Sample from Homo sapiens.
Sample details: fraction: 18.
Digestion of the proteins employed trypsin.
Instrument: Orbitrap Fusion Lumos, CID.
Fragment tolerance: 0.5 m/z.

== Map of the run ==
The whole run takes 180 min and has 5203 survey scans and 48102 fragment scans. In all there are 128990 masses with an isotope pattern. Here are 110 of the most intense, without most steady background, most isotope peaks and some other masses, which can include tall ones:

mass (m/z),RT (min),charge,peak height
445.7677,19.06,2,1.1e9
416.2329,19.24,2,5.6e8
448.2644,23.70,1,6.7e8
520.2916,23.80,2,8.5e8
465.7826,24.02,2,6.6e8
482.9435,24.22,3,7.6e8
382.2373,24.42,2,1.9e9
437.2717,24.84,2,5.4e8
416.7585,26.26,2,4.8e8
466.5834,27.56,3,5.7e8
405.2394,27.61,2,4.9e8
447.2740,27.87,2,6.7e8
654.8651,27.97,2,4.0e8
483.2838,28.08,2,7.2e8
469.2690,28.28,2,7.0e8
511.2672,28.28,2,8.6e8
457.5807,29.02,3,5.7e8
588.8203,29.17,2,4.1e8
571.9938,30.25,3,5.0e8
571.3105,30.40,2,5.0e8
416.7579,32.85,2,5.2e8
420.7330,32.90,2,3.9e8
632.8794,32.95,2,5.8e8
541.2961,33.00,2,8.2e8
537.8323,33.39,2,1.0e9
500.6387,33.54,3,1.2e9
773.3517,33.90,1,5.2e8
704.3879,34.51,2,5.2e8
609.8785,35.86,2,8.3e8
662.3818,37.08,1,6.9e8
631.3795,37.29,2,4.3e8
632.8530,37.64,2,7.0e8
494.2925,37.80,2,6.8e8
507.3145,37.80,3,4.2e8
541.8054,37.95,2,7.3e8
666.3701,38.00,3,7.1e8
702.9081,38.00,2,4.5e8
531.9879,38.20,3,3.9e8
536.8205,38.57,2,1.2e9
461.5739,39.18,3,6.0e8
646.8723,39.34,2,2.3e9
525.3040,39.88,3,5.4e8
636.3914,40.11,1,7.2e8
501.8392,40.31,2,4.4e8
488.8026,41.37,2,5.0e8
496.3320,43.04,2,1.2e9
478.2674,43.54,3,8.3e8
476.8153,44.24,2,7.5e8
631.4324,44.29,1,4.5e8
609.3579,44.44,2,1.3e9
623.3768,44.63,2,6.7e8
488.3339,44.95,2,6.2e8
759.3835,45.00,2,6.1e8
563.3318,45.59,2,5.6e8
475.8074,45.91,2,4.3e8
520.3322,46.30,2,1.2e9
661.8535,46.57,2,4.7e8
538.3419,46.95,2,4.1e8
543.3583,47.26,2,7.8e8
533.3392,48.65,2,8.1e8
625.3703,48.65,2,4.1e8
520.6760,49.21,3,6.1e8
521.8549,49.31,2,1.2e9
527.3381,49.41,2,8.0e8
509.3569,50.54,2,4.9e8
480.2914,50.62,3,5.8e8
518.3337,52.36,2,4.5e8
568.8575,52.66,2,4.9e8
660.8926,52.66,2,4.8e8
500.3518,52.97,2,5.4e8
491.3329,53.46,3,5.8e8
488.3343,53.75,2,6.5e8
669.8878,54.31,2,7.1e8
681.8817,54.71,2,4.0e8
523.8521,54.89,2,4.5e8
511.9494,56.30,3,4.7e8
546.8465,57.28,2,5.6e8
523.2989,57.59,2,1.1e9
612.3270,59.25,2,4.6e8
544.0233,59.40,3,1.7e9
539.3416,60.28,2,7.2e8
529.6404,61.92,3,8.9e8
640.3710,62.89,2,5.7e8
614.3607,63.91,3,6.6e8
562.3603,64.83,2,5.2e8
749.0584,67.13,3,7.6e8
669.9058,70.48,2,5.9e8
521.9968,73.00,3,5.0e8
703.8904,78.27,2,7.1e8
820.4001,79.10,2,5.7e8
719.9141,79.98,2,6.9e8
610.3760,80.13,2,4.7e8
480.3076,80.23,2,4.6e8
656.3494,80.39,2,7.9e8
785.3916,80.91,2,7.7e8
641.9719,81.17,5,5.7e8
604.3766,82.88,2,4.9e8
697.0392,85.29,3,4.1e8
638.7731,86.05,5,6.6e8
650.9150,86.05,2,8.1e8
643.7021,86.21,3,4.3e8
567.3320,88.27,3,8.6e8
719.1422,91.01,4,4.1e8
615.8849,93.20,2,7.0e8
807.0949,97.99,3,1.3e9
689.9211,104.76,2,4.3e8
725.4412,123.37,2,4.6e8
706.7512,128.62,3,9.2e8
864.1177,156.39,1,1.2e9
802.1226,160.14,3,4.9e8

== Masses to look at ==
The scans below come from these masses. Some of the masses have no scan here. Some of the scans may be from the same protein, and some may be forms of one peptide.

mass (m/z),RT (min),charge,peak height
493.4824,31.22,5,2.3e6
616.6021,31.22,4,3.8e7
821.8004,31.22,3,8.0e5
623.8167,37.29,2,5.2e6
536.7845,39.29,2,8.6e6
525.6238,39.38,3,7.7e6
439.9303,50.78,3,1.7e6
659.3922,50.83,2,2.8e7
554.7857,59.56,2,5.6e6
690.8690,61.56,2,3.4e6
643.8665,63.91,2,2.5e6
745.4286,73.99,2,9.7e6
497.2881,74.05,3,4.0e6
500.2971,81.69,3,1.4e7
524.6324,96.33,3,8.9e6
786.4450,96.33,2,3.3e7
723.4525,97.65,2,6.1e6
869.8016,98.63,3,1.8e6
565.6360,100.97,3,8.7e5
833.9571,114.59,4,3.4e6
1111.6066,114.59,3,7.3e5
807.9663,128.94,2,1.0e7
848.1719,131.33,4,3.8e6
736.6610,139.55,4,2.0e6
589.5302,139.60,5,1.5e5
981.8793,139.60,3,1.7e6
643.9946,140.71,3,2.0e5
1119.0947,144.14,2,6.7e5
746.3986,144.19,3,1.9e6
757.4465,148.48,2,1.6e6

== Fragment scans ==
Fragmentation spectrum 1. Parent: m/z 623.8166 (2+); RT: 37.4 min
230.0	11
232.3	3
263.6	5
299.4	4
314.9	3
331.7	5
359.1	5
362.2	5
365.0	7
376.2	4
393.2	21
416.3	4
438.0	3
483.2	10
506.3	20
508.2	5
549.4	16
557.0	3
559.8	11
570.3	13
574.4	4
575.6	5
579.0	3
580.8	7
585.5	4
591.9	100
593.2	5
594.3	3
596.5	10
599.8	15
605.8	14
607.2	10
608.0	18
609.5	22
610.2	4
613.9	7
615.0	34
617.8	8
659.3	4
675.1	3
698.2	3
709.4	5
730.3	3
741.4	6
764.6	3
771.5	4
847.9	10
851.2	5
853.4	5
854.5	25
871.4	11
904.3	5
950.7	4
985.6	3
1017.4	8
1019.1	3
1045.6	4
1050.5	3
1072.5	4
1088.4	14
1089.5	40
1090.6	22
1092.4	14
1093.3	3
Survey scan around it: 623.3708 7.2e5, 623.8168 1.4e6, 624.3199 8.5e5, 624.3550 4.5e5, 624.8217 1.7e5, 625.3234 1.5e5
Call: (tmt)-YIDSYNSR (confidence 0.95)
Protein: NADH dehydrogenase [ubiquinone] 1 alpha subcomplex assembly factor 3 (NDUFAF3, Q9BU61)
What each peak is:
230.0	11	none
232.3	3	none
263.6	5	none
299.4	4	none
314.9	3	none
331.7	5	none
359.1	5	y3-17
362.2	5	none
365.0	7	none
376.2	4	y3
393.2	21	b1
416.3	4	none
438.0	3	none
483.2	10	none
506.3	20	b2
508.2	5	none
549.4	16	none
557.0	3	none
559.8	11	none
570.3	13	none
574.4	4	none
575.6	5	none
579.0	3	none
580.8	7	none
585.5	4	none
591.9	100	none
593.2	5	a3
594.3	3	none
596.5	10	none
599.8	15	none
605.8	14	none
607.2	10	none
608.0	18	none
609.5	22	none
610.2	4	none
613.9	7	none
615.0	34	precursor-18^2+
617.8	8	none
659.3	4	none
675.1	3	none
698.2	3	none
709.4	5	none
730.3	3	none
741.4	6	y6
764.6	3	none
771.5	4	none
847.9	10	none
851.2	5	none
853.4	5	b5-18
854.5	25	y7
871.4	11	b5
904.3	5	none
950.7	4	none
985.6	3	b6
1017.4	8	none
1019.1	3	none
1045.6	4	none
1050.5	3	none
1072.5	4	b7
1088.4	14	none
1089.5	40	none
1090.6	22	none
1092.4	14	none
1093.3	3	none

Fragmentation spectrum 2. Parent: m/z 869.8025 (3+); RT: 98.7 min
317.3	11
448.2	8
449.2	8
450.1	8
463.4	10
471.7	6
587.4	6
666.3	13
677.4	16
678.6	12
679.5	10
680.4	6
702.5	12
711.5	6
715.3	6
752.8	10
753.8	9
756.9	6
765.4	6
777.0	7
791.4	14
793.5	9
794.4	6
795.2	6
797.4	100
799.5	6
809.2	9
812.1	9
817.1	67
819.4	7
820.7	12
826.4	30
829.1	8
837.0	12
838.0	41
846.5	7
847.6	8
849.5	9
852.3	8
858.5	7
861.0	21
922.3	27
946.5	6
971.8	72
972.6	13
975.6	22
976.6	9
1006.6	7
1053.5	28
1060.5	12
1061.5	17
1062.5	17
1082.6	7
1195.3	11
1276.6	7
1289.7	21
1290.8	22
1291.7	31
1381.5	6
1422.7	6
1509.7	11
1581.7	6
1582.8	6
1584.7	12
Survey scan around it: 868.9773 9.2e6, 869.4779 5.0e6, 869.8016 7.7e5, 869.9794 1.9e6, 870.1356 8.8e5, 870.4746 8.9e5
Call: (tmt)-K(tmt)EEEQATETQPIVYGNLSL (confidence 0.90)
Protein: a variant or close relative of Clathrin heavy chain 1 (CLTC, Q00610)
What each peak is:
317.3	11	none
448.2	8	none
449.2	8	none
450.1	8	none
463.4	10	none
471.7	6	none
587.4	6	none
666.3	13	y6
677.4	16	none
678.6	12	none
679.5	10	none
680.4	6	none
702.5	12	b8^2+
711.5	6	none
715.3	6	none
752.8	10	b9^2+
753.8	9	none
756.9	6	none
765.4	6	y7
777.0	7	none
791.4	14	none
793.5	9	none
794.4	6	none
795.2	6	none
797.4	100	none
799.5	6	none
809.2	9	none
812.1	9	none
817.1	67	b10^2+
819.4	7	none
820.7	12	none
826.4	30	none
829.1	8	none
837.0	12	none
838.0	41	none
846.5	7	none
847.6	8	none
849.5	9	none
852.3	8	none
858.5	7	none
861.0	21	none
922.3	27	b12^2+
946.5	6	none
971.8	72	b13^2+
972.6	13	none
975.6	22	y9
976.6	9	y9 iso1
1006.6	7	none
1053.5	28	b14^2+
1060.5	12	none
1061.5	17	none
1062.5	17	none
1082.6	7	none
1195.3	11	b17^2+
1276.6	7	none
1289.7	21	none
1290.8	22	none
1291.7	31	none
1381.5	6	none
1422.7	6	none
1509.7	11	none
1581.7	6	none
1582.8	6	none
1584.7	12	none

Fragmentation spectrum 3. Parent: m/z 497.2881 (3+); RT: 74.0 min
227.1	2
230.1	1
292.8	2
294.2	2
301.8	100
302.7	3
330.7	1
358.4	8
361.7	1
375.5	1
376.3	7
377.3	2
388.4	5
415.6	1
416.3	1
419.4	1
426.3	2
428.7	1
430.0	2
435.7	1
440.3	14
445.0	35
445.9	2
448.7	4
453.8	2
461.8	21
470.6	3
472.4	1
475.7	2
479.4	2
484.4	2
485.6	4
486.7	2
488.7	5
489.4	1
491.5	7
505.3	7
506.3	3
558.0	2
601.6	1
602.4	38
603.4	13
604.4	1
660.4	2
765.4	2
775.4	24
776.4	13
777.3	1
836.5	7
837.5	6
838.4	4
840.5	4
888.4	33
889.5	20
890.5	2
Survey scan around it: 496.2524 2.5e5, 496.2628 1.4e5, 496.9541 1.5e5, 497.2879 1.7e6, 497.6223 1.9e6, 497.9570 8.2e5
Call: (tmt)-TDTLDLPEK(tmt) (confidence 0.99)
Protein: Endoplasmic reticulum aminopeptidase 2 (ERAP2, Q6P179)
What each peak is:
227.1	2	none
230.1	1	none
292.8	2	none
294.2	2	none
301.8	100	y3^2+
302.7	3	none
330.7	1	none
358.4	8	none
361.7	1	none
375.5	1	none
376.3	7	y1
377.3	2	y1 iso1
388.4	5	b5^2+
415.6	1	none
416.3	1	none
419.4	1	none
426.3	2	none
428.7	1	none
430.0	2	none
435.7	1	none
440.3	14	none
445.0	35	b6^2+
445.9	2	none
448.7	4	none
453.8	2	none
461.8	21	none
470.6	3	none
472.4	1	none
475.7	2	none
479.4	2	none
484.4	2	b7-18^2+
485.6	4	none
486.7	2	none
488.7	5	none
489.4	1	none
491.5	7	none
505.3	7	y2
506.3	3	y2 iso1
558.0	2	none
601.6	1	none
602.4	38	y3
603.4	13	y3 iso1
604.4	1	none
660.4	2	none
765.4	2	none
775.4	24	b5
776.4	13	b5 iso1
777.3	1	none
836.5	7	none
837.5	6	none
838.4	4	none
840.5	4	none
888.4	33	b6
889.5	20	b6 iso1
890.5	2	none

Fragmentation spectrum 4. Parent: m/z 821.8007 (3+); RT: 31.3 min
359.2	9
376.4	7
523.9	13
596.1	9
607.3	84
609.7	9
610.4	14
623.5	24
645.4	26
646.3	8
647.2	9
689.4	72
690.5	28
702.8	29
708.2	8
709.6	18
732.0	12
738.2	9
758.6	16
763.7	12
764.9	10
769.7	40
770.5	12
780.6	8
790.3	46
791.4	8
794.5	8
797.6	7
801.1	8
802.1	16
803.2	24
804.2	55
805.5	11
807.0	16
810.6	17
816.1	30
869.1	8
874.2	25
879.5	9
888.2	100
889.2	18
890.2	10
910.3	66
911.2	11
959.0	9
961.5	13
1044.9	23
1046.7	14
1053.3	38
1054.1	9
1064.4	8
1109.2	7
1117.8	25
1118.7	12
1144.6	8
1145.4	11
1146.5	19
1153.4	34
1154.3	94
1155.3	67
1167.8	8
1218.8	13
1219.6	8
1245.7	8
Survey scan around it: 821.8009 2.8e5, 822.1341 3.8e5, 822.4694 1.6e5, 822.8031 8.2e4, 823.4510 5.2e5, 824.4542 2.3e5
Call: (tmt)-ENGDK(tmt)SEAQK(tmt)PSEK(tmt) (confidence 0.90)
Protein: Hypoxia up-regulated protein 1 (HYOU1, Q9Y4L1)
What each peak is:
359.2	9	b1
376.4	7	y1
523.9	13	y5^2+
596.1	9	none
607.3	84	y10^3+
609.7	9	b7^2+
610.4	14	none
623.5	24	y7^2+
645.4	26	b4 or b8^2+
646.3	8	none
647.2	9	none
689.4	72	y4
690.5	28	y4 iso1
702.8	29	none
708.2	8	none
709.6	18	b9^2+
732.0	12	none
738.2	9	none
758.6	16	none
763.7	12	none
764.9	10	none
769.7	40	none
770.5	12	none
780.6	8	none
790.3	46	none
791.4	8	none
794.5	8	none
797.6	7	none
801.1	8	none
802.1	16	none
803.2	24	none
804.2	55	none
805.5	11	none
807.0	16	none
810.6	17	none
816.1	30	precursor-18^3+
869.1	8	none
874.2	25	none
879.5	9	none
888.2	100	b10^2+
889.2	18	none
890.2	10	none
910.3	66	y10^2+
911.2	11	none
959.0	9	none
961.5	13	none
1044.9	23	none
1046.7	14	y5
1053.3	38	y13^2+
1054.1	9	none
1064.4	8	none
1109.2	7	none
1117.8	25	none
1118.7	12	none
1144.6	8	none
1145.4	11	none
1146.5	19	none
1153.4	34	none
1154.3	94	none
1155.3	67	none
1167.8	8	none
1218.8	13	b7
1219.6	8	b7 iso1
1245.7	8	y7

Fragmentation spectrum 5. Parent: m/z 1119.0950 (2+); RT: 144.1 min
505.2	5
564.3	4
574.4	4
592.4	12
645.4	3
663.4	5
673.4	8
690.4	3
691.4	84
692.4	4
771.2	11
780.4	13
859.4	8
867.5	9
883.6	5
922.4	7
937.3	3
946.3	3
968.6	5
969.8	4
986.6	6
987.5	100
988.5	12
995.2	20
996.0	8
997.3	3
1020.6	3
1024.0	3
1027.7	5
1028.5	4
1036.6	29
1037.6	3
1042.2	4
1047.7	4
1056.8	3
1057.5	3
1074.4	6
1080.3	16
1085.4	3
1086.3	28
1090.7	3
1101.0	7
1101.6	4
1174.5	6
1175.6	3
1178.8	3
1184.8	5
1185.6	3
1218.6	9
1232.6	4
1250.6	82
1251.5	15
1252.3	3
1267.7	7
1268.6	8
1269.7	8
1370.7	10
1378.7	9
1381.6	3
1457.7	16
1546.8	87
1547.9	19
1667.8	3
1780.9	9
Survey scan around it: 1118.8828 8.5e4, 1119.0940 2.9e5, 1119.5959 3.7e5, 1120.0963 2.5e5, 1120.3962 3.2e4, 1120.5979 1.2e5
Call: (tmt)-FQSVPAQPGQTSPLLQYF (confidence 0.99)
Protein: Clathrin heavy chain 1 (CLTC, Q00610)
What each peak is:
505.2	5	b2
564.3	4	a3
574.4	4	b3-18
592.4	12	b3
645.4	3	none
663.4	5	a4
673.4	8	b4-18
690.4	3	none
691.4	84	b4
692.4	4	b4 iso1
771.2	11	none
780.4	13	y6
859.4	8	b6
867.5	9	y7
883.6	5	none
922.4	7	none
937.3	3	none
946.3	3	none
968.6	5	y8
969.8	4	y8 iso1
986.6	6	none
987.5	100	b7
988.5	12	b7 iso1
995.2	20	none
996.0	8	none
997.3	3	none
1020.6	3	none
1024.0	3	none
1027.7	5	none
1028.5	4	none
1036.6	29	none
1037.6	3	none
1042.2	4	none
1047.7	4	none
1056.8	3	none
1057.5	3	none
1074.4	6	none
1080.3	16	none
1085.4	3	none
1086.3	28	none
1090.7	3	none
1101.0	7	none
1101.6	4	none
1174.5	6	none
1175.6	3	none
1178.8	3	none
1184.8	5	none
1185.6	3	none
1218.6	9	none
1232.6	4	y11-18
1250.6	82	y11
1251.5	15	y11 iso1
1252.3	3	none
1267.7	7	none
1268.6	8	none
1269.7	8	b10
1370.7	10	b11
1378.7	9	y12
1381.6	3	none
1457.7	16	b12
1546.8	87	y14
1547.9	19	y14 iso1
1667.8	3	b14
1780.9	9	b15

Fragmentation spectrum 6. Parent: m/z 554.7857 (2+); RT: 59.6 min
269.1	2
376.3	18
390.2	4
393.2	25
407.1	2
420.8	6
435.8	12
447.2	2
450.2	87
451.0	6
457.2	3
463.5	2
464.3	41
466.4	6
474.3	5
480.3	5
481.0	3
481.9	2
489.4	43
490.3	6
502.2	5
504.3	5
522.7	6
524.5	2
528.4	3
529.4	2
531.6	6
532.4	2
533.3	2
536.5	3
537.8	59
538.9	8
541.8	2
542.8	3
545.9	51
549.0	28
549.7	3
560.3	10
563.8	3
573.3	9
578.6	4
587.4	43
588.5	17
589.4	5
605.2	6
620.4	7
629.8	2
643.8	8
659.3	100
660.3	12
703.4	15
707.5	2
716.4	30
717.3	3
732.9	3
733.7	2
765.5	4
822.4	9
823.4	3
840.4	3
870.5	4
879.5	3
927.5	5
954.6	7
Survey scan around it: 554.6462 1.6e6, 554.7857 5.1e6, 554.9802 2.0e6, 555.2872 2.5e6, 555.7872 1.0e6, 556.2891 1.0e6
Call: (tmt)-C(cam)VAVGPGGY (confidence 0.99)
Protein: WD repeat-containing protein 1 (WDR1, O75083)
What each peak is:
269.1	2	none
376.3	18	none
390.2	4	b1
393.2	25	y4
407.1	2	none
420.8	6	none
435.8	12	none
447.2	2	none
450.2	87	y5
451.0	6	none
457.2	3	none
463.5	2	none
464.3	41	none
466.4	6	none
474.3	5	none
480.3	5	none
481.0	3	none
481.9	2	none
489.4	43	b2
490.3	6	b2 iso1
502.2	5	none
504.3	5	none
522.7	6	none
524.5	2	none
528.4	3	none
529.4	2	none
531.6	6	none
532.4	2	none
533.3	2	none
536.5	3	none
537.8	59	none
538.9	8	none
541.8	2	none
542.8	3	none
545.9	51	precursor-18^2+
549.0	28	none
549.7	3	none
560.3	10	b3
563.8	3	none
573.3	9	none
578.6	4	none
587.4	43	none
588.5	17	none
589.4	5	none
605.2	6	none
620.4	7	y7
629.8	2	none
643.8	8	none
659.3	100	b4
660.3	12	b4 iso1
703.4	15	none
707.5	2	none
716.4	30	b5
717.3	3	b5 iso1
732.9	3	none
733.7	2	none
765.5	4	none
822.4	9	none
823.4	3	none
840.4	3	none
870.5	4	b7
879.5	3	none
927.5	5	b8
954.6	7	none

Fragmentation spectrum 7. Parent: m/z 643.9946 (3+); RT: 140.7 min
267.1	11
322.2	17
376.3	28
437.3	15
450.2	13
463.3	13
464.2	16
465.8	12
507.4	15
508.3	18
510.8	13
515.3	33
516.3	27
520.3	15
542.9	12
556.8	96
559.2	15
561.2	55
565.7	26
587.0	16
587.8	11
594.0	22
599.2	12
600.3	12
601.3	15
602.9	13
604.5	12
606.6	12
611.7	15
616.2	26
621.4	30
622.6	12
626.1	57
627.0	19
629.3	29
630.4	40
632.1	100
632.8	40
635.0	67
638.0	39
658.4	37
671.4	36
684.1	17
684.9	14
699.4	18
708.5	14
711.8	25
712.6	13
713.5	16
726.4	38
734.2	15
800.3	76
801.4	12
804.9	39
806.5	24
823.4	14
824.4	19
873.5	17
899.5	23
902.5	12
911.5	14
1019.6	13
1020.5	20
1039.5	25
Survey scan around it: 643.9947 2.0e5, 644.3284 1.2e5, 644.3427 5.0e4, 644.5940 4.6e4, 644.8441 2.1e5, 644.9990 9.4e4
Call: (tmt)-GDIPNFGTVEYWFR (confidence 0.99)
Protein: Protein fantom (RPGRIP1L, Q68CZ1)
What each peak is:
267.1	11	none
322.2	17	y2
376.3	28	none
437.3	15	none
450.2	13	y6^2+
463.3	13	none
464.2	16	none
465.8	12	b7^2+
507.4	15	b8-18^2+
508.3	18	y3
510.8	13	none
515.3	33	b3
516.3	27	none
520.3	15	none
542.9	12	none
556.8	96	b9-18^2+
559.2	15	none
561.2	55	none
565.7	26	b9^2+
587.0	16	none
587.8	11	none
594.0	22	none
599.2	12	none
600.3	12	none
601.3	15	none
602.9	13	y9^2+
604.5	12	none
606.6	12	none
611.7	15	none
616.2	26	none
621.4	30	none
622.6	12	none
626.1	57	none
627.0	19	none
629.3	29	none
630.4	40	b10^2+
632.1	100	none
632.8	40	none
635.0	67	none
638.0	39	precursor-18^3+
658.4	37	none
671.4	36	y4
684.1	17	none
684.9	14	none
699.4	18	none
708.5	14	y11^2+ or b5-18
711.8	25	b11^2+
712.6	13	none
713.5	16	none
726.4	38	b5
734.2	15	none
800.3	76	y5
801.4	12	y5 iso1
804.9	39	b12^2+
806.5	24	none
823.4	14	none
824.4	19	none
873.5	17	b6
899.5	23	y6
902.5	12	none
911.5	14	none
1019.6	13	none
1020.5	20	none
1039.5	25	none

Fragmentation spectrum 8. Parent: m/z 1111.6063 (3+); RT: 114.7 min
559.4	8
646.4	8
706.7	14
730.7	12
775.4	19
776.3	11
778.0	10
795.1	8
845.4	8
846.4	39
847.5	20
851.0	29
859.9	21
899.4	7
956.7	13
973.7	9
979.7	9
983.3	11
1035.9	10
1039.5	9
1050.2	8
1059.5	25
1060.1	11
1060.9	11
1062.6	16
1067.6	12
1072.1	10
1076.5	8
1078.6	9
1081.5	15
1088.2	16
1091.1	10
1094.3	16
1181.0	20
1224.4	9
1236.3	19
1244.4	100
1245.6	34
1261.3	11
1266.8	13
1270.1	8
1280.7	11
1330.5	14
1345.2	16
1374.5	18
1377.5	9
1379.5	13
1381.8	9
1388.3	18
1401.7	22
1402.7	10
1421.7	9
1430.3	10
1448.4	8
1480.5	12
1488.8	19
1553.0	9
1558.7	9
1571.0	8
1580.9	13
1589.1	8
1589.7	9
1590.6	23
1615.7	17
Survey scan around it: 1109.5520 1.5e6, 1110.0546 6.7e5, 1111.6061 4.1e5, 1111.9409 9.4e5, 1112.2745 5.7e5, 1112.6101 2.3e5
Call: (tmt)-ETVSEAPPLLFSDEEEK(tmt)EAQLGVK(tmt) (confidence 0.99)
Protein: WASH complex subunit 2A (WASHC2A, Q641Q2) (or a close relative)
What each peak is:
559.4	8	b3
646.4	8	b4
706.7	14	none
730.7	12	none
775.4	19	b5
776.3	11	b5 iso1
778.0	10	none
795.1	8	y10^2+
845.4	8	none
846.4	39	b6
847.5	20	b6 iso1
851.0	29	none
859.9	21	none
899.4	7	none
956.7	13	none
973.7	9	y7
979.7	9	none
983.3	11	none
1035.9	10	none
1039.5	9	none
1050.2	8	none
1059.5	25	none
1060.1	11	none
1060.9	11	none
1062.6	16	none
1067.6	12	none
1072.1	10	none
1076.5	8	none
1078.6	9	none
1081.5	15	none
1088.2	16	none
1091.1	10	none
1094.3	16	none
1181.0	20	b17^2+
1224.4	9	none
1236.3	19	none
1244.4	100	y18^2+
1245.6	34	none
1261.3	11	none
1266.8	13	b10
1270.1	8	none
1280.7	11	b19^2+
1330.5	14	none
1345.2	16	b20^2+
1374.5	18	none
1377.5	9	none
1379.5	13	none
1381.8	9	none
1388.3	18	none
1401.7	22	b21^2+
1402.7	10	none
1421.7	9	none
1430.3	10	none
1448.4	8	none
1480.5	12	none
1488.8	19	none
1553.0	9	none
1558.7	9	none
1571.0	8	y10-18
1580.9	13	none
1589.1	8	y10
1589.7	9	none
1590.6	23	none
1615.7	17	b13

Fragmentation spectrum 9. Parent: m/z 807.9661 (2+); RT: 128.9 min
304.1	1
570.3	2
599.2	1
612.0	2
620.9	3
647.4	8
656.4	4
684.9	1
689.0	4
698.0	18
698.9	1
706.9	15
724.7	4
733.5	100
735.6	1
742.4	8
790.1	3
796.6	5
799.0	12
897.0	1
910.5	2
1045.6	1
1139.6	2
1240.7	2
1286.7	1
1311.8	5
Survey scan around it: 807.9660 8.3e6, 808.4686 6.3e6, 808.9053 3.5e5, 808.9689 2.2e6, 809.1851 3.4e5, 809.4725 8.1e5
Call: (tmt)-VLQLINDNTATAL (confidence 0.90)
Protein: Hypoxia up-regulated protein 1 (HYOU1, Q9Y4L1)
What each peak is:
304.1	1	y3
570.3	2	b3
599.2	1	none
612.0	2	none
620.9	3	none
647.4	8	none
656.4	4	none
684.9	1	none
689.0	4	none
698.0	18	none
698.9	1	none
706.9	15	none
724.7	4	none
733.5	100	none
735.6	1	none
742.4	8	none
790.1	3	none
796.6	5	b5
799.0	12	precursor-18^2+
897.0	1	none
910.5	2	b6
1045.6	1	none
1139.6	2	b8
1240.7	2	b9
1286.7	1	none
1311.8	5	b10

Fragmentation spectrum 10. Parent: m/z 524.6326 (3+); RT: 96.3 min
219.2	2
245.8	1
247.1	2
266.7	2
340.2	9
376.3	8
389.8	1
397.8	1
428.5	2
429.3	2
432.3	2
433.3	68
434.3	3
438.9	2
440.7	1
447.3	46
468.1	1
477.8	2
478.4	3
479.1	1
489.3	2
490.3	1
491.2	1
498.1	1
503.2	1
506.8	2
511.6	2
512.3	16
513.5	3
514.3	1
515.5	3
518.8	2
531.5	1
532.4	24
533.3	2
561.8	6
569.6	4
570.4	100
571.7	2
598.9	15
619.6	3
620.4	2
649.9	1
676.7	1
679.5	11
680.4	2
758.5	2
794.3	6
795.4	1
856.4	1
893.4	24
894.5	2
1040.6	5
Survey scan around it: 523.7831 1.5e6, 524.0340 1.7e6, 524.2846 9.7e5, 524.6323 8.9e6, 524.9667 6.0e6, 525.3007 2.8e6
Call: (tmt)-DSTFNVFVGK(tmt) (confidence 0.99)
Protein: Peptidyl-prolyl cis-trans isomerase FKBP9 (FKBP9, O95302)
What each peak is:
219.2	2	none
245.8	1	none
247.1	2	none
266.7	2	y3^2+
340.2	9	y4^2+
376.3	8	y1
389.8	1	none
397.8	1	none
428.5	2	none
429.3	2	none
432.3	2	b2
433.3	68	y2
434.3	3	y2 iso1
438.9	2	none
440.7	1	none
447.3	46	b6^2+ or y6^2+
468.1	1	none
477.8	2	none
478.4	3	none
479.1	1	none
489.3	2	none
490.3	1	none
491.2	1	none
498.1	1	none
503.2	1	none
506.8	2	none
511.6	2	none
512.3	16	none
513.5	3	none
514.3	1	none
515.5	3	none
518.8	2	precursor-18^3+
531.5	1	none
532.4	24	y3
533.3	2	none
561.8	6	none
569.6	4	none
570.4	100	b8^2+
571.7	2	none
598.9	15	b9^2+
619.6	3	none
620.4	2	none
649.9	1	none
676.7	1	none
679.5	11	y4
680.4	2	none
758.5	2	none
794.3	6	b5
795.4	1	b5 iso1
856.4	1	none
893.4	24	b6
894.5	2	b6 iso1
1040.6	5	b7

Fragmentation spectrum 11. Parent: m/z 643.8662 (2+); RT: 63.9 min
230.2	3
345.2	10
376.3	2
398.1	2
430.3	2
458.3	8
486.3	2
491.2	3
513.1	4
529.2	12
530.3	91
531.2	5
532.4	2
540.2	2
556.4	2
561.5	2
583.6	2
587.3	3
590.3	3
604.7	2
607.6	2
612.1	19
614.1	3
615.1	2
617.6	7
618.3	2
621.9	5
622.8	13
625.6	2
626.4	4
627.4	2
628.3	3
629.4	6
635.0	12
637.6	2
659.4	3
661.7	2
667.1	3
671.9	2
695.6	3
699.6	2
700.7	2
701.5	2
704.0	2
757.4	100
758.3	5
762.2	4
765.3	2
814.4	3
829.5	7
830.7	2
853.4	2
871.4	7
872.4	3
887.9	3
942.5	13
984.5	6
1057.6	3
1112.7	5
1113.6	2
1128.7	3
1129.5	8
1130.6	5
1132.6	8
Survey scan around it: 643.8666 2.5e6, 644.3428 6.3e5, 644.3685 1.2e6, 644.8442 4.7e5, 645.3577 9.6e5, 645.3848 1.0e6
Call: (tmt)-DLALDGGLQR (confidence 0.99)
Protein: Partitioning defective 6 homolog gamma (PARD6G, Q9BYG4)
What each peak is:
230.2	3	none
345.2	10	b1
376.3	2	none
398.1	2	none
430.3	2	a2
458.3	8	b2
486.3	2	none
491.2	3	none
513.1	4	none
529.2	12	b3
530.3	91	y5
531.2	5	y5 iso1
532.4	2	none
540.2	2	none
556.4	2	none
561.5	2	none
583.6	2	none
587.3	3	none
590.3	3	none
604.7	2	none
607.6	2	none
612.1	19	none
614.1	3	none
615.1	2	none
617.6	7	none
618.3	2	none
621.9	5	none
622.8	13	none
625.6	2	none
626.4	4	none
627.4	2	none
628.3	3	y6-17
629.4	6	none
635.0	12	precursor-18^2+
637.6	2	none
659.4	3	none
661.7	2	none
667.1	3	none
671.9	2	none
695.6	3	none
699.6	2	none
700.7	2	none
701.5	2	none
704.0	2	none
757.4	100	b5
758.3	5	none
762.2	4	none
765.3	2	none
814.4	3	b6
829.5	7	y8
830.7	2	none
853.4	2	b7-18
871.4	7	b7
872.4	3	b7 iso1
887.9	3	none
942.5	13	y9
984.5	6	b8
1057.6	3	none
1112.7	5	b9
1113.6	2	b9 iso1
1128.7	3	none
1129.5	8	none
1130.6	5	none
1132.6	8	none

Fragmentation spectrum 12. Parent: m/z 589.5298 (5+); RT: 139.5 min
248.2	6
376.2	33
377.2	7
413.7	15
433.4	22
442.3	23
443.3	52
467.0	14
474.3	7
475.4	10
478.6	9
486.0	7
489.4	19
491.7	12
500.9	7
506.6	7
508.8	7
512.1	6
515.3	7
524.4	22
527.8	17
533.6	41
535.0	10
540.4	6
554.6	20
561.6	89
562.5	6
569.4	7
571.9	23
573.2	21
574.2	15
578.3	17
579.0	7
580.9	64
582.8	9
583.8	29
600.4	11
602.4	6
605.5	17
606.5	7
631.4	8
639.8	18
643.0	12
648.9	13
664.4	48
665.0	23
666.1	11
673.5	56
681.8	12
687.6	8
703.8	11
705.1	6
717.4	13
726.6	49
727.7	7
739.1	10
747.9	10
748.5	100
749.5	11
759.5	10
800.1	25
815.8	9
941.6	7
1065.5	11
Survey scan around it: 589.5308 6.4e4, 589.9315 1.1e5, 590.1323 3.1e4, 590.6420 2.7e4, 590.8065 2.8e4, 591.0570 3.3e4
Call: (tmt)-LAADPSVVNLGQGFPDISPPTYVK(tmt) (confidence 0.90)
Protein: Kynurenine--oxoglutarate transaminase 3 (KYAT3, Q6YP21)
What each peak is:
248.2	6	none
376.2	33	y1
377.2	7	y1 iso1
413.7	15	none
433.4	22	none
442.3	23	none
443.3	52	none
467.0	14	none
474.3	7	none
475.4	10	y2
478.6	9	none
486.0	7	none
489.4	19	none
491.7	12	none
500.9	7	none
506.6	7	none
508.8	7	none
512.1	6	none
515.3	7	none
524.4	22	none
527.8	17	none
533.6	41	none
535.0	10	none
540.4	6	none
554.6	20	none
561.6	89	none
562.5	6	none
569.4	7	none
571.9	23	none
573.2	21	none
574.2	15	none
578.3	17	none
579.0	7	none
580.9	64	none
582.8	9	none
583.8	29	none
600.4	11	b4
602.4	6	none
605.5	17	none
606.5	7	none
631.4	8	none
639.8	18	none
643.0	12	none
648.9	13	none
664.4	48	none
665.0	23	none
666.1	11	none
673.5	56	y10^2+
681.8	12	none
687.6	8	none
703.8	11	none
705.1	6	none
717.4	13	b13-18^2+
726.6	49	b13^2+
727.7	7	none
739.1	10	none
747.9	10	none
748.5	100	none
749.5	11	none
759.5	10	none
800.1	25	b14^2+
815.8	9	none
941.6	7	none
1065.5	11	none

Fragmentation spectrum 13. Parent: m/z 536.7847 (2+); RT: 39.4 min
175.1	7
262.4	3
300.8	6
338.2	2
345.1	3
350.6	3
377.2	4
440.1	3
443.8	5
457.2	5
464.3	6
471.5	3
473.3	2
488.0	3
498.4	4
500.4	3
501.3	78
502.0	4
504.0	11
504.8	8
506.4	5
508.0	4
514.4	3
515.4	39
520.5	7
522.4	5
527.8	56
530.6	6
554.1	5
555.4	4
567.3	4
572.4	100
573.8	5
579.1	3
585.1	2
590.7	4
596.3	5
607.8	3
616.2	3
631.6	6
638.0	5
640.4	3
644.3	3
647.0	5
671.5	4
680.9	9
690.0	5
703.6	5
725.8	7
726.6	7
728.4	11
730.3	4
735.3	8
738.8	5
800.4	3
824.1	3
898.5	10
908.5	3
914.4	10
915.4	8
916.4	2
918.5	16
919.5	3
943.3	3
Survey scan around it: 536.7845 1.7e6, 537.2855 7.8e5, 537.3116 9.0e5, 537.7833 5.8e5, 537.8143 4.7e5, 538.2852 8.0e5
Call: none found

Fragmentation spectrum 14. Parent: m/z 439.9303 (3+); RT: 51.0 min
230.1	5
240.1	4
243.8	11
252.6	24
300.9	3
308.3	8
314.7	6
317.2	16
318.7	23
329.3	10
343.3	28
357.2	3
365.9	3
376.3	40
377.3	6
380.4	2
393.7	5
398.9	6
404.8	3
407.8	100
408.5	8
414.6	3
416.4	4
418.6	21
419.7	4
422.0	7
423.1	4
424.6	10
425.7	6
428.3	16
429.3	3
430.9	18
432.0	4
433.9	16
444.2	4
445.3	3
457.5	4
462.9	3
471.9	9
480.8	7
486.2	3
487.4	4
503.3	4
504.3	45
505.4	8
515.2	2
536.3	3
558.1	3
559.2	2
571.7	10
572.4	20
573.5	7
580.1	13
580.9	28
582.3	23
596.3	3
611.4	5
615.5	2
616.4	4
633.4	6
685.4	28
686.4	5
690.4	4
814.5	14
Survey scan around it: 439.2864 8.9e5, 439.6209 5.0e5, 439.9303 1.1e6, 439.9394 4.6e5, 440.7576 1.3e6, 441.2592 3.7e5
Call: (tmt)-VQDLEQK(tmt) (confidence 0.99)
Protein: Signal transducer and activator of transcription 3 (STAT3, P40763)
What each peak is:
230.1	5	none
240.1	4	none
243.8	11	none
252.6	24	y2^2+
300.9	3	none
308.3	8	none
314.7	6	none
317.2	16	y3^2+
318.7	23	none
329.3	10	b1
343.3	28	b4^2+
357.2	3	none
365.9	3	none
376.3	40	y1
377.3	6	y1 iso1
380.4	2	none
393.7	5	none
398.9	6	none
404.8	3	none
407.8	100	b5^2+
408.5	8	none
414.6	3	none
416.4	4	none
418.6	21	none
419.7	4	none
422.0	7	none
423.1	4	none
424.6	10	none
425.7	6	none
428.3	16	none
429.3	3	none
430.9	18	none
432.0	4	none
433.9	16	precursor-18^3+
444.2	4	none
445.3	3	none
457.5	4	none
462.9	3	none
471.9	9	b6^2+
480.8	7	none
486.2	3	none
487.4	4	none
503.3	4	none
504.3	45	y2
505.4	8	y2 iso1
515.2	2	none
536.3	3	none
558.1	3	none
559.2	2	none
571.7	10	none
572.4	20	b3
573.5	7	b3 iso1
580.1	13	none
580.9	28	none
582.3	23	none
596.3	3	none
611.4	5	none
615.5	2	none
616.4	4	none
633.4	6	y3
685.4	28	b4
686.4	5	b4 iso1
690.4	4	none
814.5	14	b5

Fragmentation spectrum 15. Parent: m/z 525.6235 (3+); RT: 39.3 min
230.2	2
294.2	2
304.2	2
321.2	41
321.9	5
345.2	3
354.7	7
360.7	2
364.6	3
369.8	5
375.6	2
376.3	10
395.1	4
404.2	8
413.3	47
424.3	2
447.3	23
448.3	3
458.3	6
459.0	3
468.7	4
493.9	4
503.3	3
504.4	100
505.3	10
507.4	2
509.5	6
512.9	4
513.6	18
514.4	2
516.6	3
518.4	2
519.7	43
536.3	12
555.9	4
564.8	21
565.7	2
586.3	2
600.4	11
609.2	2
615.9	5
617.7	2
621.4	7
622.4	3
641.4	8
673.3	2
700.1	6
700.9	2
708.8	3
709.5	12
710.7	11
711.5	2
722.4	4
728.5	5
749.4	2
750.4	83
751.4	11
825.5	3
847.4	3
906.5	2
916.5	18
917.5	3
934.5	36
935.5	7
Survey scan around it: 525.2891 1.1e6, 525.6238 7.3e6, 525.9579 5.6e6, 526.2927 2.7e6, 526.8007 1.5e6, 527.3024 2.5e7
Call: (tmt)-DLYEPSHGAK(tmt) (confidence 0.99)
Protein: Bifunctional 3'-phosphoadenosine 5'-phosphosulfate synthase 1 (PAPSS1, O43252)
What each peak is:
230.2	2	none
294.2	2	none
304.2	2	none
321.2	41	y4^2+
321.9	5	none
345.2	3	b1
354.7	7	none
360.7	2	none
364.6	3	none
369.8	5	none
375.6	2	none
376.3	10	y1
395.1	4	none
404.2	8	none
413.3	47	y6^2+
424.3	2	b5^2+
447.3	23	y2
448.3	3	y2 iso1
458.3	6	b2
459.0	3	none
468.7	4	none
493.9	4	none
503.3	3	none
504.4	100	y3
505.3	10	y3 iso1
507.4	2	none
509.5	6	none
512.9	4	none
513.6	18	none
514.4	2	none
516.6	3	none
518.4	2	none
519.7	43	precursor-18^3+
536.3	12	b7^2+
555.9	4	none
564.8	21	b8^2+
565.7	2	none
586.3	2	none
600.4	11	b9^2+
609.2	2	none
615.9	5	y9^2+
617.7	2	none
621.4	7	b3
622.4	3	b3 iso1
641.4	8	y4
673.3	2	none
700.1	6	none
700.9	2	none
708.8	3	none
709.5	12	none
710.7	11	none
711.5	2	none
722.4	4	none
728.5	5	y5
749.4	2	none
750.4	83	b4
751.4	11	b4 iso1
825.5	3	y6
847.4	3	b5
906.5	2	none
916.5	18	b6-18
917.5	3	b6-18 iso1
934.5	36	b6
935.5	7	b6 iso1

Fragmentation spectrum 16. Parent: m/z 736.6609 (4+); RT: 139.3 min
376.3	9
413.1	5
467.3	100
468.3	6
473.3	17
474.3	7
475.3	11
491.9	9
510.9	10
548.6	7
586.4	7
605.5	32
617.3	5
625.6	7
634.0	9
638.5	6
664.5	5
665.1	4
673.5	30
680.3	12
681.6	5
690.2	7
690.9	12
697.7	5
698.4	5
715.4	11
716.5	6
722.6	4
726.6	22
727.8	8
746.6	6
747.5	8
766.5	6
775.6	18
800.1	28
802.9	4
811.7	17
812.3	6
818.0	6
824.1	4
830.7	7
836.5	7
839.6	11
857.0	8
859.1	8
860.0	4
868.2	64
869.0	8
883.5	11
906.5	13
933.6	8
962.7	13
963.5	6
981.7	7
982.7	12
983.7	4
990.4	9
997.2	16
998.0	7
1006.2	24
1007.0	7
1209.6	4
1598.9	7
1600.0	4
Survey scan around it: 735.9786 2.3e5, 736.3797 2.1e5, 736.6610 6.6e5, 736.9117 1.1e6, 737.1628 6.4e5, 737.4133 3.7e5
The same neutral mass as scan 12, in a different charge state and at about the same time. Shared peaks include scan 12's b13^2+, b14^2+, y1, y2 and y10^2+.
Call: (tmt)-LAADPSVVNLGQGFPDISPPTYVK(tmt) (confidence 0.99)
Protein: Kynurenine--oxoglutarate transaminase 3 (KYAT3, Q6YP21)
What each peak is:
376.3	9	y1
413.1	5	none
467.3	100	b3-18 or y6^2+
468.3	6	none
473.3	17	none
474.3	7	none
475.3	11	y2
491.9	9	b8^2+
510.9	10	y7^2+
548.6	7	none
586.4	7	none
605.5	32	b10^2+
617.3	5	none
625.6	7	none
634.0	9	b11^2+
638.5	6	y3
664.5	5	none
665.1	4	none
673.5	30	y10^2+
680.3	12	none
681.6	5	none
690.2	7	none
690.9	12	none
697.7	5	none
698.4	5	none
715.4	11	none
716.5	6	none
722.6	4	none
726.6	22	b13^2+
727.8	8	none
746.6	6	none
747.5	8	none
766.5	6	none
775.6	18	y12^2+
800.1	28	b14^2+
802.9	4	none
811.7	17	none
812.3	6	none
818.0	6	none
824.1	4	none
830.7	7	none
836.5	7	y5
839.6	11	y13^2+ or b15-18^2+
857.0	8	none
859.1	8	y14-18^2+
860.0	4	none
868.2	64	y14^2+
869.0	8	none
883.5	11	b7
906.5	13	none
933.6	8	y6
962.7	13	b17^2+
963.5	6	none
981.7	7	y16^2+
982.7	12	b8
983.7	4	b8 iso1
990.4	9	none
997.2	16	b18-18^2+
998.0	7	none
1006.2	24	b18^2+
1007.0	7	none
1209.6	4	b10
1598.9	7	b14
1600.0	4	b14 iso1

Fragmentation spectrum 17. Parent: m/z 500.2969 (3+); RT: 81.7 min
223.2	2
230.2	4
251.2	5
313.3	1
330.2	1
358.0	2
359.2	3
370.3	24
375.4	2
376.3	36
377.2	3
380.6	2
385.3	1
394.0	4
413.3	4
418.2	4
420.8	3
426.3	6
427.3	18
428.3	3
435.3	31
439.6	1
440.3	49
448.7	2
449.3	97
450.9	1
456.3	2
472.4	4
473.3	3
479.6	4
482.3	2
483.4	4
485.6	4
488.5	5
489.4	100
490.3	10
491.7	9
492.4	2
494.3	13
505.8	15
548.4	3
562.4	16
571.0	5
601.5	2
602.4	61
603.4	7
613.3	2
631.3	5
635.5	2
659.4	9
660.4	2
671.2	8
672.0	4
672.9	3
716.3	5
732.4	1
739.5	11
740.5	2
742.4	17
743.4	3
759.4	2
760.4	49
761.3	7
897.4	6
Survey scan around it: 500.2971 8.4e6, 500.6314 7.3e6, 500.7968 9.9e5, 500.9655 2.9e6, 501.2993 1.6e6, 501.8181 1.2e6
Call: (tmt)-ENWTHLLK(tmt) (confidence 0.99)
Protein: Endoplasmic reticulum aminopeptidase 2 (ERAP2, Q6P179)
What each peak is:
223.2	2	none
230.2	4	none
251.2	5	none
313.3	1	none
330.2	1	none
358.0	2	none
359.2	3	none
370.3	24	y4^2+
375.4	2	none
376.3	36	y1
377.2	3	y1 iso1
380.6	2	none
385.3	1	none
394.0	4	none
413.3	4	none
418.2	4	none
420.8	3	y5^2+
426.3	6	none
427.3	18	none
428.3	3	none
435.3	31	none
439.6	1	none
440.3	49	b5-18^2+
448.7	2	none
449.3	97	b5^2+
450.9	1	none
456.3	2	none
472.4	4	y2-17
473.3	3	none
479.6	4	none
482.3	2	none
483.4	4	none
485.6	4	none
488.5	5	none
489.4	100	y2
490.3	10	y2 iso1
491.7	9	none
492.4	2	none
494.3	13	precursor-18^3+
505.8	15	b6^2+
548.4	3	none
562.4	16	b7^2+
571.0	5	y7^2+
601.5	2	none
602.4	61	y3
603.4	7	y3 iso1
613.3	2	none
631.3	5	a3
635.5	2	none
659.4	9	b3
660.4	2	b3 iso1
671.2	8	none
672.0	4	none
672.9	3	none
716.3	5	none
732.4	1	none
739.5	11	y4
740.5	2	y4 iso1
742.4	17	b4-18
743.4	3	none
759.4	2	none
760.4	49	b4
761.3	7	b4 iso1
897.4	6	b5

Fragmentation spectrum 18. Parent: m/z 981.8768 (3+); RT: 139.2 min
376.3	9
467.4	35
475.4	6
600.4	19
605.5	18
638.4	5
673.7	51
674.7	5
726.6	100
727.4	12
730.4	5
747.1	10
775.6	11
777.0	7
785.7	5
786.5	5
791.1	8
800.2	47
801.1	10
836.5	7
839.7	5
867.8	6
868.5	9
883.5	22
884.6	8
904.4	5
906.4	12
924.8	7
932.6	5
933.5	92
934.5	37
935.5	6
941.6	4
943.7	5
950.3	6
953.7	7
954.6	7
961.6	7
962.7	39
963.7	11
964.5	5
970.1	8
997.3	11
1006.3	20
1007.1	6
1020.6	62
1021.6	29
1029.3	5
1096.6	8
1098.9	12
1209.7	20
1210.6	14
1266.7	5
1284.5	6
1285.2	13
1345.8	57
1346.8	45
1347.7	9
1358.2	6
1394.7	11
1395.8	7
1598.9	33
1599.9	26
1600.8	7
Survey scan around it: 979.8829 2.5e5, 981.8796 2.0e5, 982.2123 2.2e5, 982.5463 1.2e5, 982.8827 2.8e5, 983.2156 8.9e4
Same neutral mass as scan 12, in a different charge state and at about the same time. Shared peaks include that scan's b4, b13^2+, b14^2+, y1, y2 and y10^2+.
Call: (tmt)-LAADPSVVNLGQGFPDISPPTYVK(tmt) (confidence 0.99)
Protein: Kynurenine--oxoglutarate transaminase 3 (KYAT3, Q6YP21)
What each peak is:
376.3	9	y1
467.4	35	y6^2+
475.4	6	y2
600.4	19	b4
605.5	18	b10^2+
638.4	5	y3
673.7	51	y10^2+
674.7	5	none
726.6	100	b13^2+
727.4	12	none
730.4	5	none
747.1	10	y11^2+
775.6	11	y12^2+
777.0	7	none
785.7	5	none
786.5	5	none
791.1	8	b14-18^2+
800.2	47	b14^2+
801.1	10	none
836.5	7	y5
839.7	5	none
867.8	6	y14^2+
868.5	9	none
883.5	22	b7
884.6	8	b7 iso1
904.4	5	none
906.4	12	b16^2+
924.8	7	y15^2+
932.6	5	none
933.5	92	y6
934.5	37	y6 iso1
935.5	6	none
941.6	4	none
943.7	5	none
950.3	6	none
953.7	7	b17-18^2+
954.6	7	a8
961.6	7	none
962.7	39	b17^2+
963.7	11	none
964.5	5	none
970.1	8	none
997.3	11	b18-18^2+
1006.3	20	b18^2+
1007.1	6	none
1020.6	62	y7
1021.6	29	y7 iso1
1029.3	5	none
1096.6	8	b9
1098.9	12	none
1209.7	20	b10
1210.6	14	b10 iso1
1266.7	5	b11
1284.5	6	none
1285.2	13	b23^2+
1345.8	57	y10
1346.8	45	y10 iso1
1347.7	9	none
1358.2	6	none
1394.7	11	b12
1395.8	7	b12 iso1
1598.9	33	b14
1599.9	26	b14 iso1
1600.8	7	none

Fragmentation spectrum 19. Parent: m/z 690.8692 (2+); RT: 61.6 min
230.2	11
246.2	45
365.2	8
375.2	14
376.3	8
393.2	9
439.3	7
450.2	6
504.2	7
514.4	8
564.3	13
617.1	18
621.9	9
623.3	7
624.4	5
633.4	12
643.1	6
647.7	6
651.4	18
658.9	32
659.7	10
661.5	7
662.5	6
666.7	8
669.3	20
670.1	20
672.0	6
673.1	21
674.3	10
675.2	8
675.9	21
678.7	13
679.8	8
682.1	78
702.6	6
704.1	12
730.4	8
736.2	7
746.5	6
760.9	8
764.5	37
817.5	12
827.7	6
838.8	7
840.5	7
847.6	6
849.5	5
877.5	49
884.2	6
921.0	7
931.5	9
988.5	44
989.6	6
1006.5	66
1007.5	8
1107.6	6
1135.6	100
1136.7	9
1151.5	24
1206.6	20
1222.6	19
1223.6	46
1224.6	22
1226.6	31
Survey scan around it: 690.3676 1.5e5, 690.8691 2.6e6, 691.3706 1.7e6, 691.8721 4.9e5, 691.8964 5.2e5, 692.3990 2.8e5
Call: (tmt)-YGNSLLEEAR (confidence 0.99)
Protein: Protein fantom (RPGRIP1L, Q68CZ1)
What each peak is:
230.2	11	none
246.2	45	y2
365.2	8	a1
375.2	14	y3
376.3	8	none
393.2	9	b1
439.3	7	none
450.2	6	b2
504.2	7	y4
514.4	8	none
564.3	13	b3
617.1	18	none
621.9	9	none
623.3	7	a4
624.4	5	none
633.4	12	b4-18
643.1	6	none
647.7	6	none
651.4	18	b4
658.9	32	none
659.7	10	none
661.5	7	none
662.5	6	none
666.7	8	none
669.3	20	none
670.1	20	none
672.0	6	none
673.1	21	none
674.3	10	none
675.2	8	none
675.9	21	none
678.7	13	none
679.8	8	none
682.1	78	precursor-18^2+
702.6	6	none
704.1	12	none
730.4	8	y6
736.2	7	none
746.5	6	b5-18
760.9	8	none
764.5	37	b5
817.5	12	y7
827.7	6	none
838.8	7	none
840.5	7	none
847.6	6	none
849.5	5	a6
877.5	49	b6
884.2	6	none
921.0	7	none
931.5	9	y8
988.5	44	y9
989.6	6	none
1006.5	66	b7
1007.5	8	b7 iso1
1107.6	6	a8
1135.6	100	b8
1136.7	9	b8 iso1
1151.5	24	none
1206.6	20	b9
1222.6	19	none
1223.6	46	none
1224.6	22	none
1226.6	31	none

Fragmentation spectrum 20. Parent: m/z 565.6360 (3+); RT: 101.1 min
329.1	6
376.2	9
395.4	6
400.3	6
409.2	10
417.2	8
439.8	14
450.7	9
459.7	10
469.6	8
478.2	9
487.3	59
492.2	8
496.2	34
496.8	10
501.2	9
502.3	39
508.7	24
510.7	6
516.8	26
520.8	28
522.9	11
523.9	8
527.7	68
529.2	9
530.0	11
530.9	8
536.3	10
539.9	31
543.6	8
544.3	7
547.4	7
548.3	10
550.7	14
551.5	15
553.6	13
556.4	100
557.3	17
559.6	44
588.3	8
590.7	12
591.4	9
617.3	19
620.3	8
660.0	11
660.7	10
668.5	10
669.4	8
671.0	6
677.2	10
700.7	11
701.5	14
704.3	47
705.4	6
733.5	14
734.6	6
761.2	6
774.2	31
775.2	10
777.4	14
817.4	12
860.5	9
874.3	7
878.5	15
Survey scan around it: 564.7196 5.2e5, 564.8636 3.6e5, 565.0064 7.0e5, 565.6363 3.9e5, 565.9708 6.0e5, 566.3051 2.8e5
Call: (tmt)-VYVWTLSDPETR (confidence 0.99)
Protein: WD repeat-containing protein 1 (WDR1, O75083)
What each peak is:
329.1	6	b1
376.2	9	none
395.4	6	none
400.3	6	y7-18^2+
409.2	10	y7^2+
417.2	8	none
439.8	14	none
450.7	9	none
459.7	10	y8^2+
469.6	8	none
478.2	9	none
487.3	59	b6-18^2+
492.2	8	b2
496.2	34	b6^2+
496.8	10	none
501.2	9	none
502.3	39	y4
508.7	24	none
510.7	6	none
516.8	26	none
520.8	28	none
522.9	11	none
523.9	8	none
527.7	68	none
529.2	9	none
530.0	11	none
530.9	8	none
536.3	10	none
539.9	31	b7^2+
543.6	8	none
544.3	7	none
547.4	7	none
548.3	10	none
550.7	14	none
551.5	15	none
553.6	13	none
556.4	100	none
557.3	17	none
559.6	44	precursor-18^3+
588.3	8	none
590.7	12	none
591.4	9	b3
617.3	19	y5
620.3	8	none
660.0	11	none
660.7	10	none
668.5	10	none
669.4	8	none
671.0	6	none
677.2	10	none
700.7	11	none
701.5	14	b10-18^2+
704.3	47	y6
705.4	6	y6 iso1
733.5	14	none
734.6	6	none
761.2	6	none
774.2	31	none
775.2	10	none
777.4	14	b4
817.4	12	y7
860.5	9	b5-18
874.3	7	none
878.5	15	b5

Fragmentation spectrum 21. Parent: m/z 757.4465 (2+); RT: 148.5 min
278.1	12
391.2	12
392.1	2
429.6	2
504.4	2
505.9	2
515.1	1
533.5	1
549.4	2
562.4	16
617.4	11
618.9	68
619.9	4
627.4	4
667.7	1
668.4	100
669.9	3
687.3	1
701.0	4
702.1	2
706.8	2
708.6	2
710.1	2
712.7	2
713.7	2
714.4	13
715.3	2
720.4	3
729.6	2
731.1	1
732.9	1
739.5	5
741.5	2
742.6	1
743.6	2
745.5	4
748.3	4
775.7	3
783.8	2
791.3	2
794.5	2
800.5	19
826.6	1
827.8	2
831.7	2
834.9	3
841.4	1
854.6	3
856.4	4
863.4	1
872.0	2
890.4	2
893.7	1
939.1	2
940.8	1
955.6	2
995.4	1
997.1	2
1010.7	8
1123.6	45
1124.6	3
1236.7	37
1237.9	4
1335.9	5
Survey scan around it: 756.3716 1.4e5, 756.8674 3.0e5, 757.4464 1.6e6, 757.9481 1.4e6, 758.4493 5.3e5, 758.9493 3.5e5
Call: (tmt)-LTDQLPLIIVC(cam) (confidence 0.99)
Protein: Clathrin heavy chain 1 (CLTC, Q00610) (or a close relative)
What each peak is:
278.1	12	y2
391.2	12	y3
392.1	2	y3 iso1
429.6	2	none
504.4	2	none
505.9	2	none
515.1	1	none
533.5	1	none
549.4	2	none
562.4	16	none
617.4	11	y5
618.9	68	none
619.9	4	none
627.4	4	none
667.7	1	none
668.4	100	none
669.9	3	none
687.3	1	none
701.0	4	none
702.1	2	none
706.8	2	none
708.6	2	none
710.1	2	none
712.7	2	none
713.7	2	none
714.4	13	y6
715.3	2	y6 iso1
720.4	3	none
729.6	2	none
731.1	1	none
732.9	1	none
739.5	5	none
741.5	2	none
742.6	1	none
743.6	2	none
745.5	4	none
748.3	4	none
775.7	3	none
783.8	2	none
791.3	2	none
794.5	2	none
800.5	19	b5
826.6	1	none
827.8	2	none
831.7	2	none
834.9	3	none
841.4	1	none
854.6	3	none
856.4	4	none
863.4	1	none
872.0	2	none
890.4	2	none
893.7	1	none
939.1	2	none
940.8	1	none
955.6	2	y8
995.4	1	none
997.1	2	none
1010.7	8	b7
1123.6	45	b8
1124.6	3	b8 iso1
1236.7	37	b9
1237.9	4	b9 iso1
1335.9	5	b10

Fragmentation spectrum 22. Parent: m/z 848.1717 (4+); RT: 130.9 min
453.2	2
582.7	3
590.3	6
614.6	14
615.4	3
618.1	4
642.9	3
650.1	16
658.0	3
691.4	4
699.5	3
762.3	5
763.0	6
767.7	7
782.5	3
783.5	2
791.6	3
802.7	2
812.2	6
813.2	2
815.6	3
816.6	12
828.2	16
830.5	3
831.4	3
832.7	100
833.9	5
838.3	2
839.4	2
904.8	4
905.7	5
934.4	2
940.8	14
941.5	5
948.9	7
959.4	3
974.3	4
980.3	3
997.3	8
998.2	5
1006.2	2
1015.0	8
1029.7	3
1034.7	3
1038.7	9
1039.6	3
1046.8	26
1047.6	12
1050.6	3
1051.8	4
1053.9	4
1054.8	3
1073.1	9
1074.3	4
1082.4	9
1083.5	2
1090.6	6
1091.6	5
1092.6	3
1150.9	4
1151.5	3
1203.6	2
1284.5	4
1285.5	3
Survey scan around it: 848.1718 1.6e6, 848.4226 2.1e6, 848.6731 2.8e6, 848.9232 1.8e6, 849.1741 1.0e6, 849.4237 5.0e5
Call: (tmt)-LLEMNLM(ox)HAPQVADAILGNQM(ox)FTHYDR (confidence 0.55); alternatively (tmt)-LLEM(ox)NLMHAPQVADAILGNQM(ox)FTHYDR (confidence 0.45)
Protein: Clathrin heavy chain 1 (CLTC, Q00610)
What each peak is, taking the likeliest candidate:
453.2	2	y3
582.7	3	none
590.3	6	y4
614.6	14	b8^2+ or y9^2+
615.4	3	none
618.1	4	none
642.9	3	none
650.1	16	b9^2+
658.0	3	none
691.4	4	y5
699.5	3	none
762.3	5	none
763.0	6	none
767.7	7	none
782.5	3	none
783.5	2	none
791.6	3	y13^2+
802.7	2	none
812.2	6	none
813.2	2	none
815.6	3	none
816.6	12	y21^3+
828.2	16	none
830.5	3	b5
831.4	3	none
832.7	100	none
833.9	5	none
838.3	2	y6
839.4	2	none
904.8	4	none
905.7	5	none
934.4	2	none
940.8	14	b15^2+
941.5	5	none
948.9	7	none
959.4	3	none
974.3	4	none
980.3	3	none
997.3	8	none
998.2	5	none
1006.2	2	none
1015.0	8	none
1029.7	3	none
1034.7	3	none
1038.7	9	none
1039.6	3	none
1046.8	26	y18^2+
1047.6	12	none
1050.6	3	none
1051.8	4	none
1053.9	4	none
1054.8	3	none
1073.1	9	b18-18^2+ or y19-18^2+
1074.3	4	none
1082.4	9	b18^2+ or y19^2+
1083.5	2	none
1090.6	6	b7
1091.6	5	b7 iso1
1092.6	3	none
1150.9	4	none
1151.5	3	none
1203.6	2	none
1284.5	4	y10
1285.5	3	y10 iso1

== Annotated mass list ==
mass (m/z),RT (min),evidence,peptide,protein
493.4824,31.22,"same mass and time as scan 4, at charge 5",(tmt)-ENGDK(tmt)SEAQK(tmt)PSEK(tmt),HYOU1
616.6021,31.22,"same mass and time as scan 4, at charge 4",(tmt)-ENGDK(tmt)SEAQK(tmt)PSEK(tmt),HYOU1
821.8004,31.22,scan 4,(tmt)-ENGDK(tmt)SEAQK(tmt)PSEK(tmt),HYOU1
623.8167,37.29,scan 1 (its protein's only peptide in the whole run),(tmt)-YIDSYNSR,NDUFAF3 (rests on one peptide)
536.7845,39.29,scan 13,no label,-
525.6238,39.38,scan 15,(tmt)-DLYEPSHGAK(tmt),PAPSS1
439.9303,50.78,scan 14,(tmt)-VQDLEQK(tmt),STAT3
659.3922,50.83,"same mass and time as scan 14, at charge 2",(tmt)-VQDLEQK(tmt),STAT3
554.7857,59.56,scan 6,(tmt)-C(cam)VAVGPGGY,WDR1
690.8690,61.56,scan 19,(tmt)-YGNSLLEEAR,RPGRIP1L
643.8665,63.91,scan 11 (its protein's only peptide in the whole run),(tmt)-DLALDGGLQR,PARD6G (rests on one peptide)
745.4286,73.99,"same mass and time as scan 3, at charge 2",(tmt)-TDTLDLPEK(tmt),ERAP2
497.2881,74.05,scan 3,(tmt)-TDTLDLPEK(tmt),ERAP2
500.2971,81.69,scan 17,(tmt)-ENWTHLLK(tmt),ERAP2
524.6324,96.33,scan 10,(tmt)-DSTFNVFVGK(tmt),FKBP9
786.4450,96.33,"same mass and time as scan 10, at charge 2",(tmt)-DSTFNVFVGK(tmt),FKBP9
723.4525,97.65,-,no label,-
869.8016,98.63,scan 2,(tmt)-K(tmt)EEEQATETQPIVYGNLSL,a variant or close relative of CLTC
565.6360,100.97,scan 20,(tmt)-VYVWTLSDPETR,WDR1
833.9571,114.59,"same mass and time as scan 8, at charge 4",(tmt)-ETVSEAPPLLFSDEEEK(tmt)EAQLGVK(tmt),WASHC2A (or a close relative)
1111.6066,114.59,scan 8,(tmt)-ETVSEAPPLLFSDEEEK(tmt)EAQLGVK(tmt),WASHC2A (or a close relative)
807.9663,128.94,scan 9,(tmt)-VLQLINDNTATAL,HYOU1
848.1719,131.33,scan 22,(tmt)-LLEMNLM(ox)HAPQVADAILGNQM(ox)FTHYDR (site uncertain),CLTC
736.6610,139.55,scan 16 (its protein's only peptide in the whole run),(tmt)-LAADPSVVNLGQGFPDISPPTYVK(tmt),KYAT3 (rests on one peptide)
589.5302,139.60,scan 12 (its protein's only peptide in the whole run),(tmt)-LAADPSVVNLGQGFPDISPPTYVK(tmt),KYAT3 (rests on one peptide)
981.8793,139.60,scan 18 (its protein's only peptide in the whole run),(tmt)-LAADPSVVNLGQGFPDISPPTYVK(tmt),KYAT3 (rests on one peptide)
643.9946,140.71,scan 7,(tmt)-GDIPNFGTVEYWFR,RPGRIP1L
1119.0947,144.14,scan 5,(tmt)-FQSVPAQPGQTSPLLQYF,CLTC
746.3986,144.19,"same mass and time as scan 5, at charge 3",(tmt)-FQSVPAQPGQTSPLLQYF,CLTC
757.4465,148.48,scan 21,(tmt)-LTDQLPLIIVC(cam),CLTC (or a close relative)

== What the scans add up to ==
- Scans 2, 5, 21 and 22: 4 peptides of Clathrin heavy chain 1 (CLTC, Q00610) or of its close relatives.
- Scans 3 and 17: 2 peptides of Endoplasmic reticulum aminopeptidase 2 (ERAP2, Q6P179). These scans cover residues 609-617 and 878-885 of its 960 residues.
- Scans 4 and 9: 2 peptides of Hypoxia up-regulated protein 1 (HYOU1, Q9Y4L1). These scans cover residues 199-211 and 656-669 of its 999 residues.
- Scans 6 and 20: 2 peptides of WD repeat-containing protein 1 (WDR1, O75083). These scans cover residues 412-420 and 556-567 of its 606 residues.
- Scans 7 and 19: 2 peptides of Protein fantom (RPGRIP1L, Q68CZ1). These scans cover residues 196-205 and 721-734 of its 1315 residues.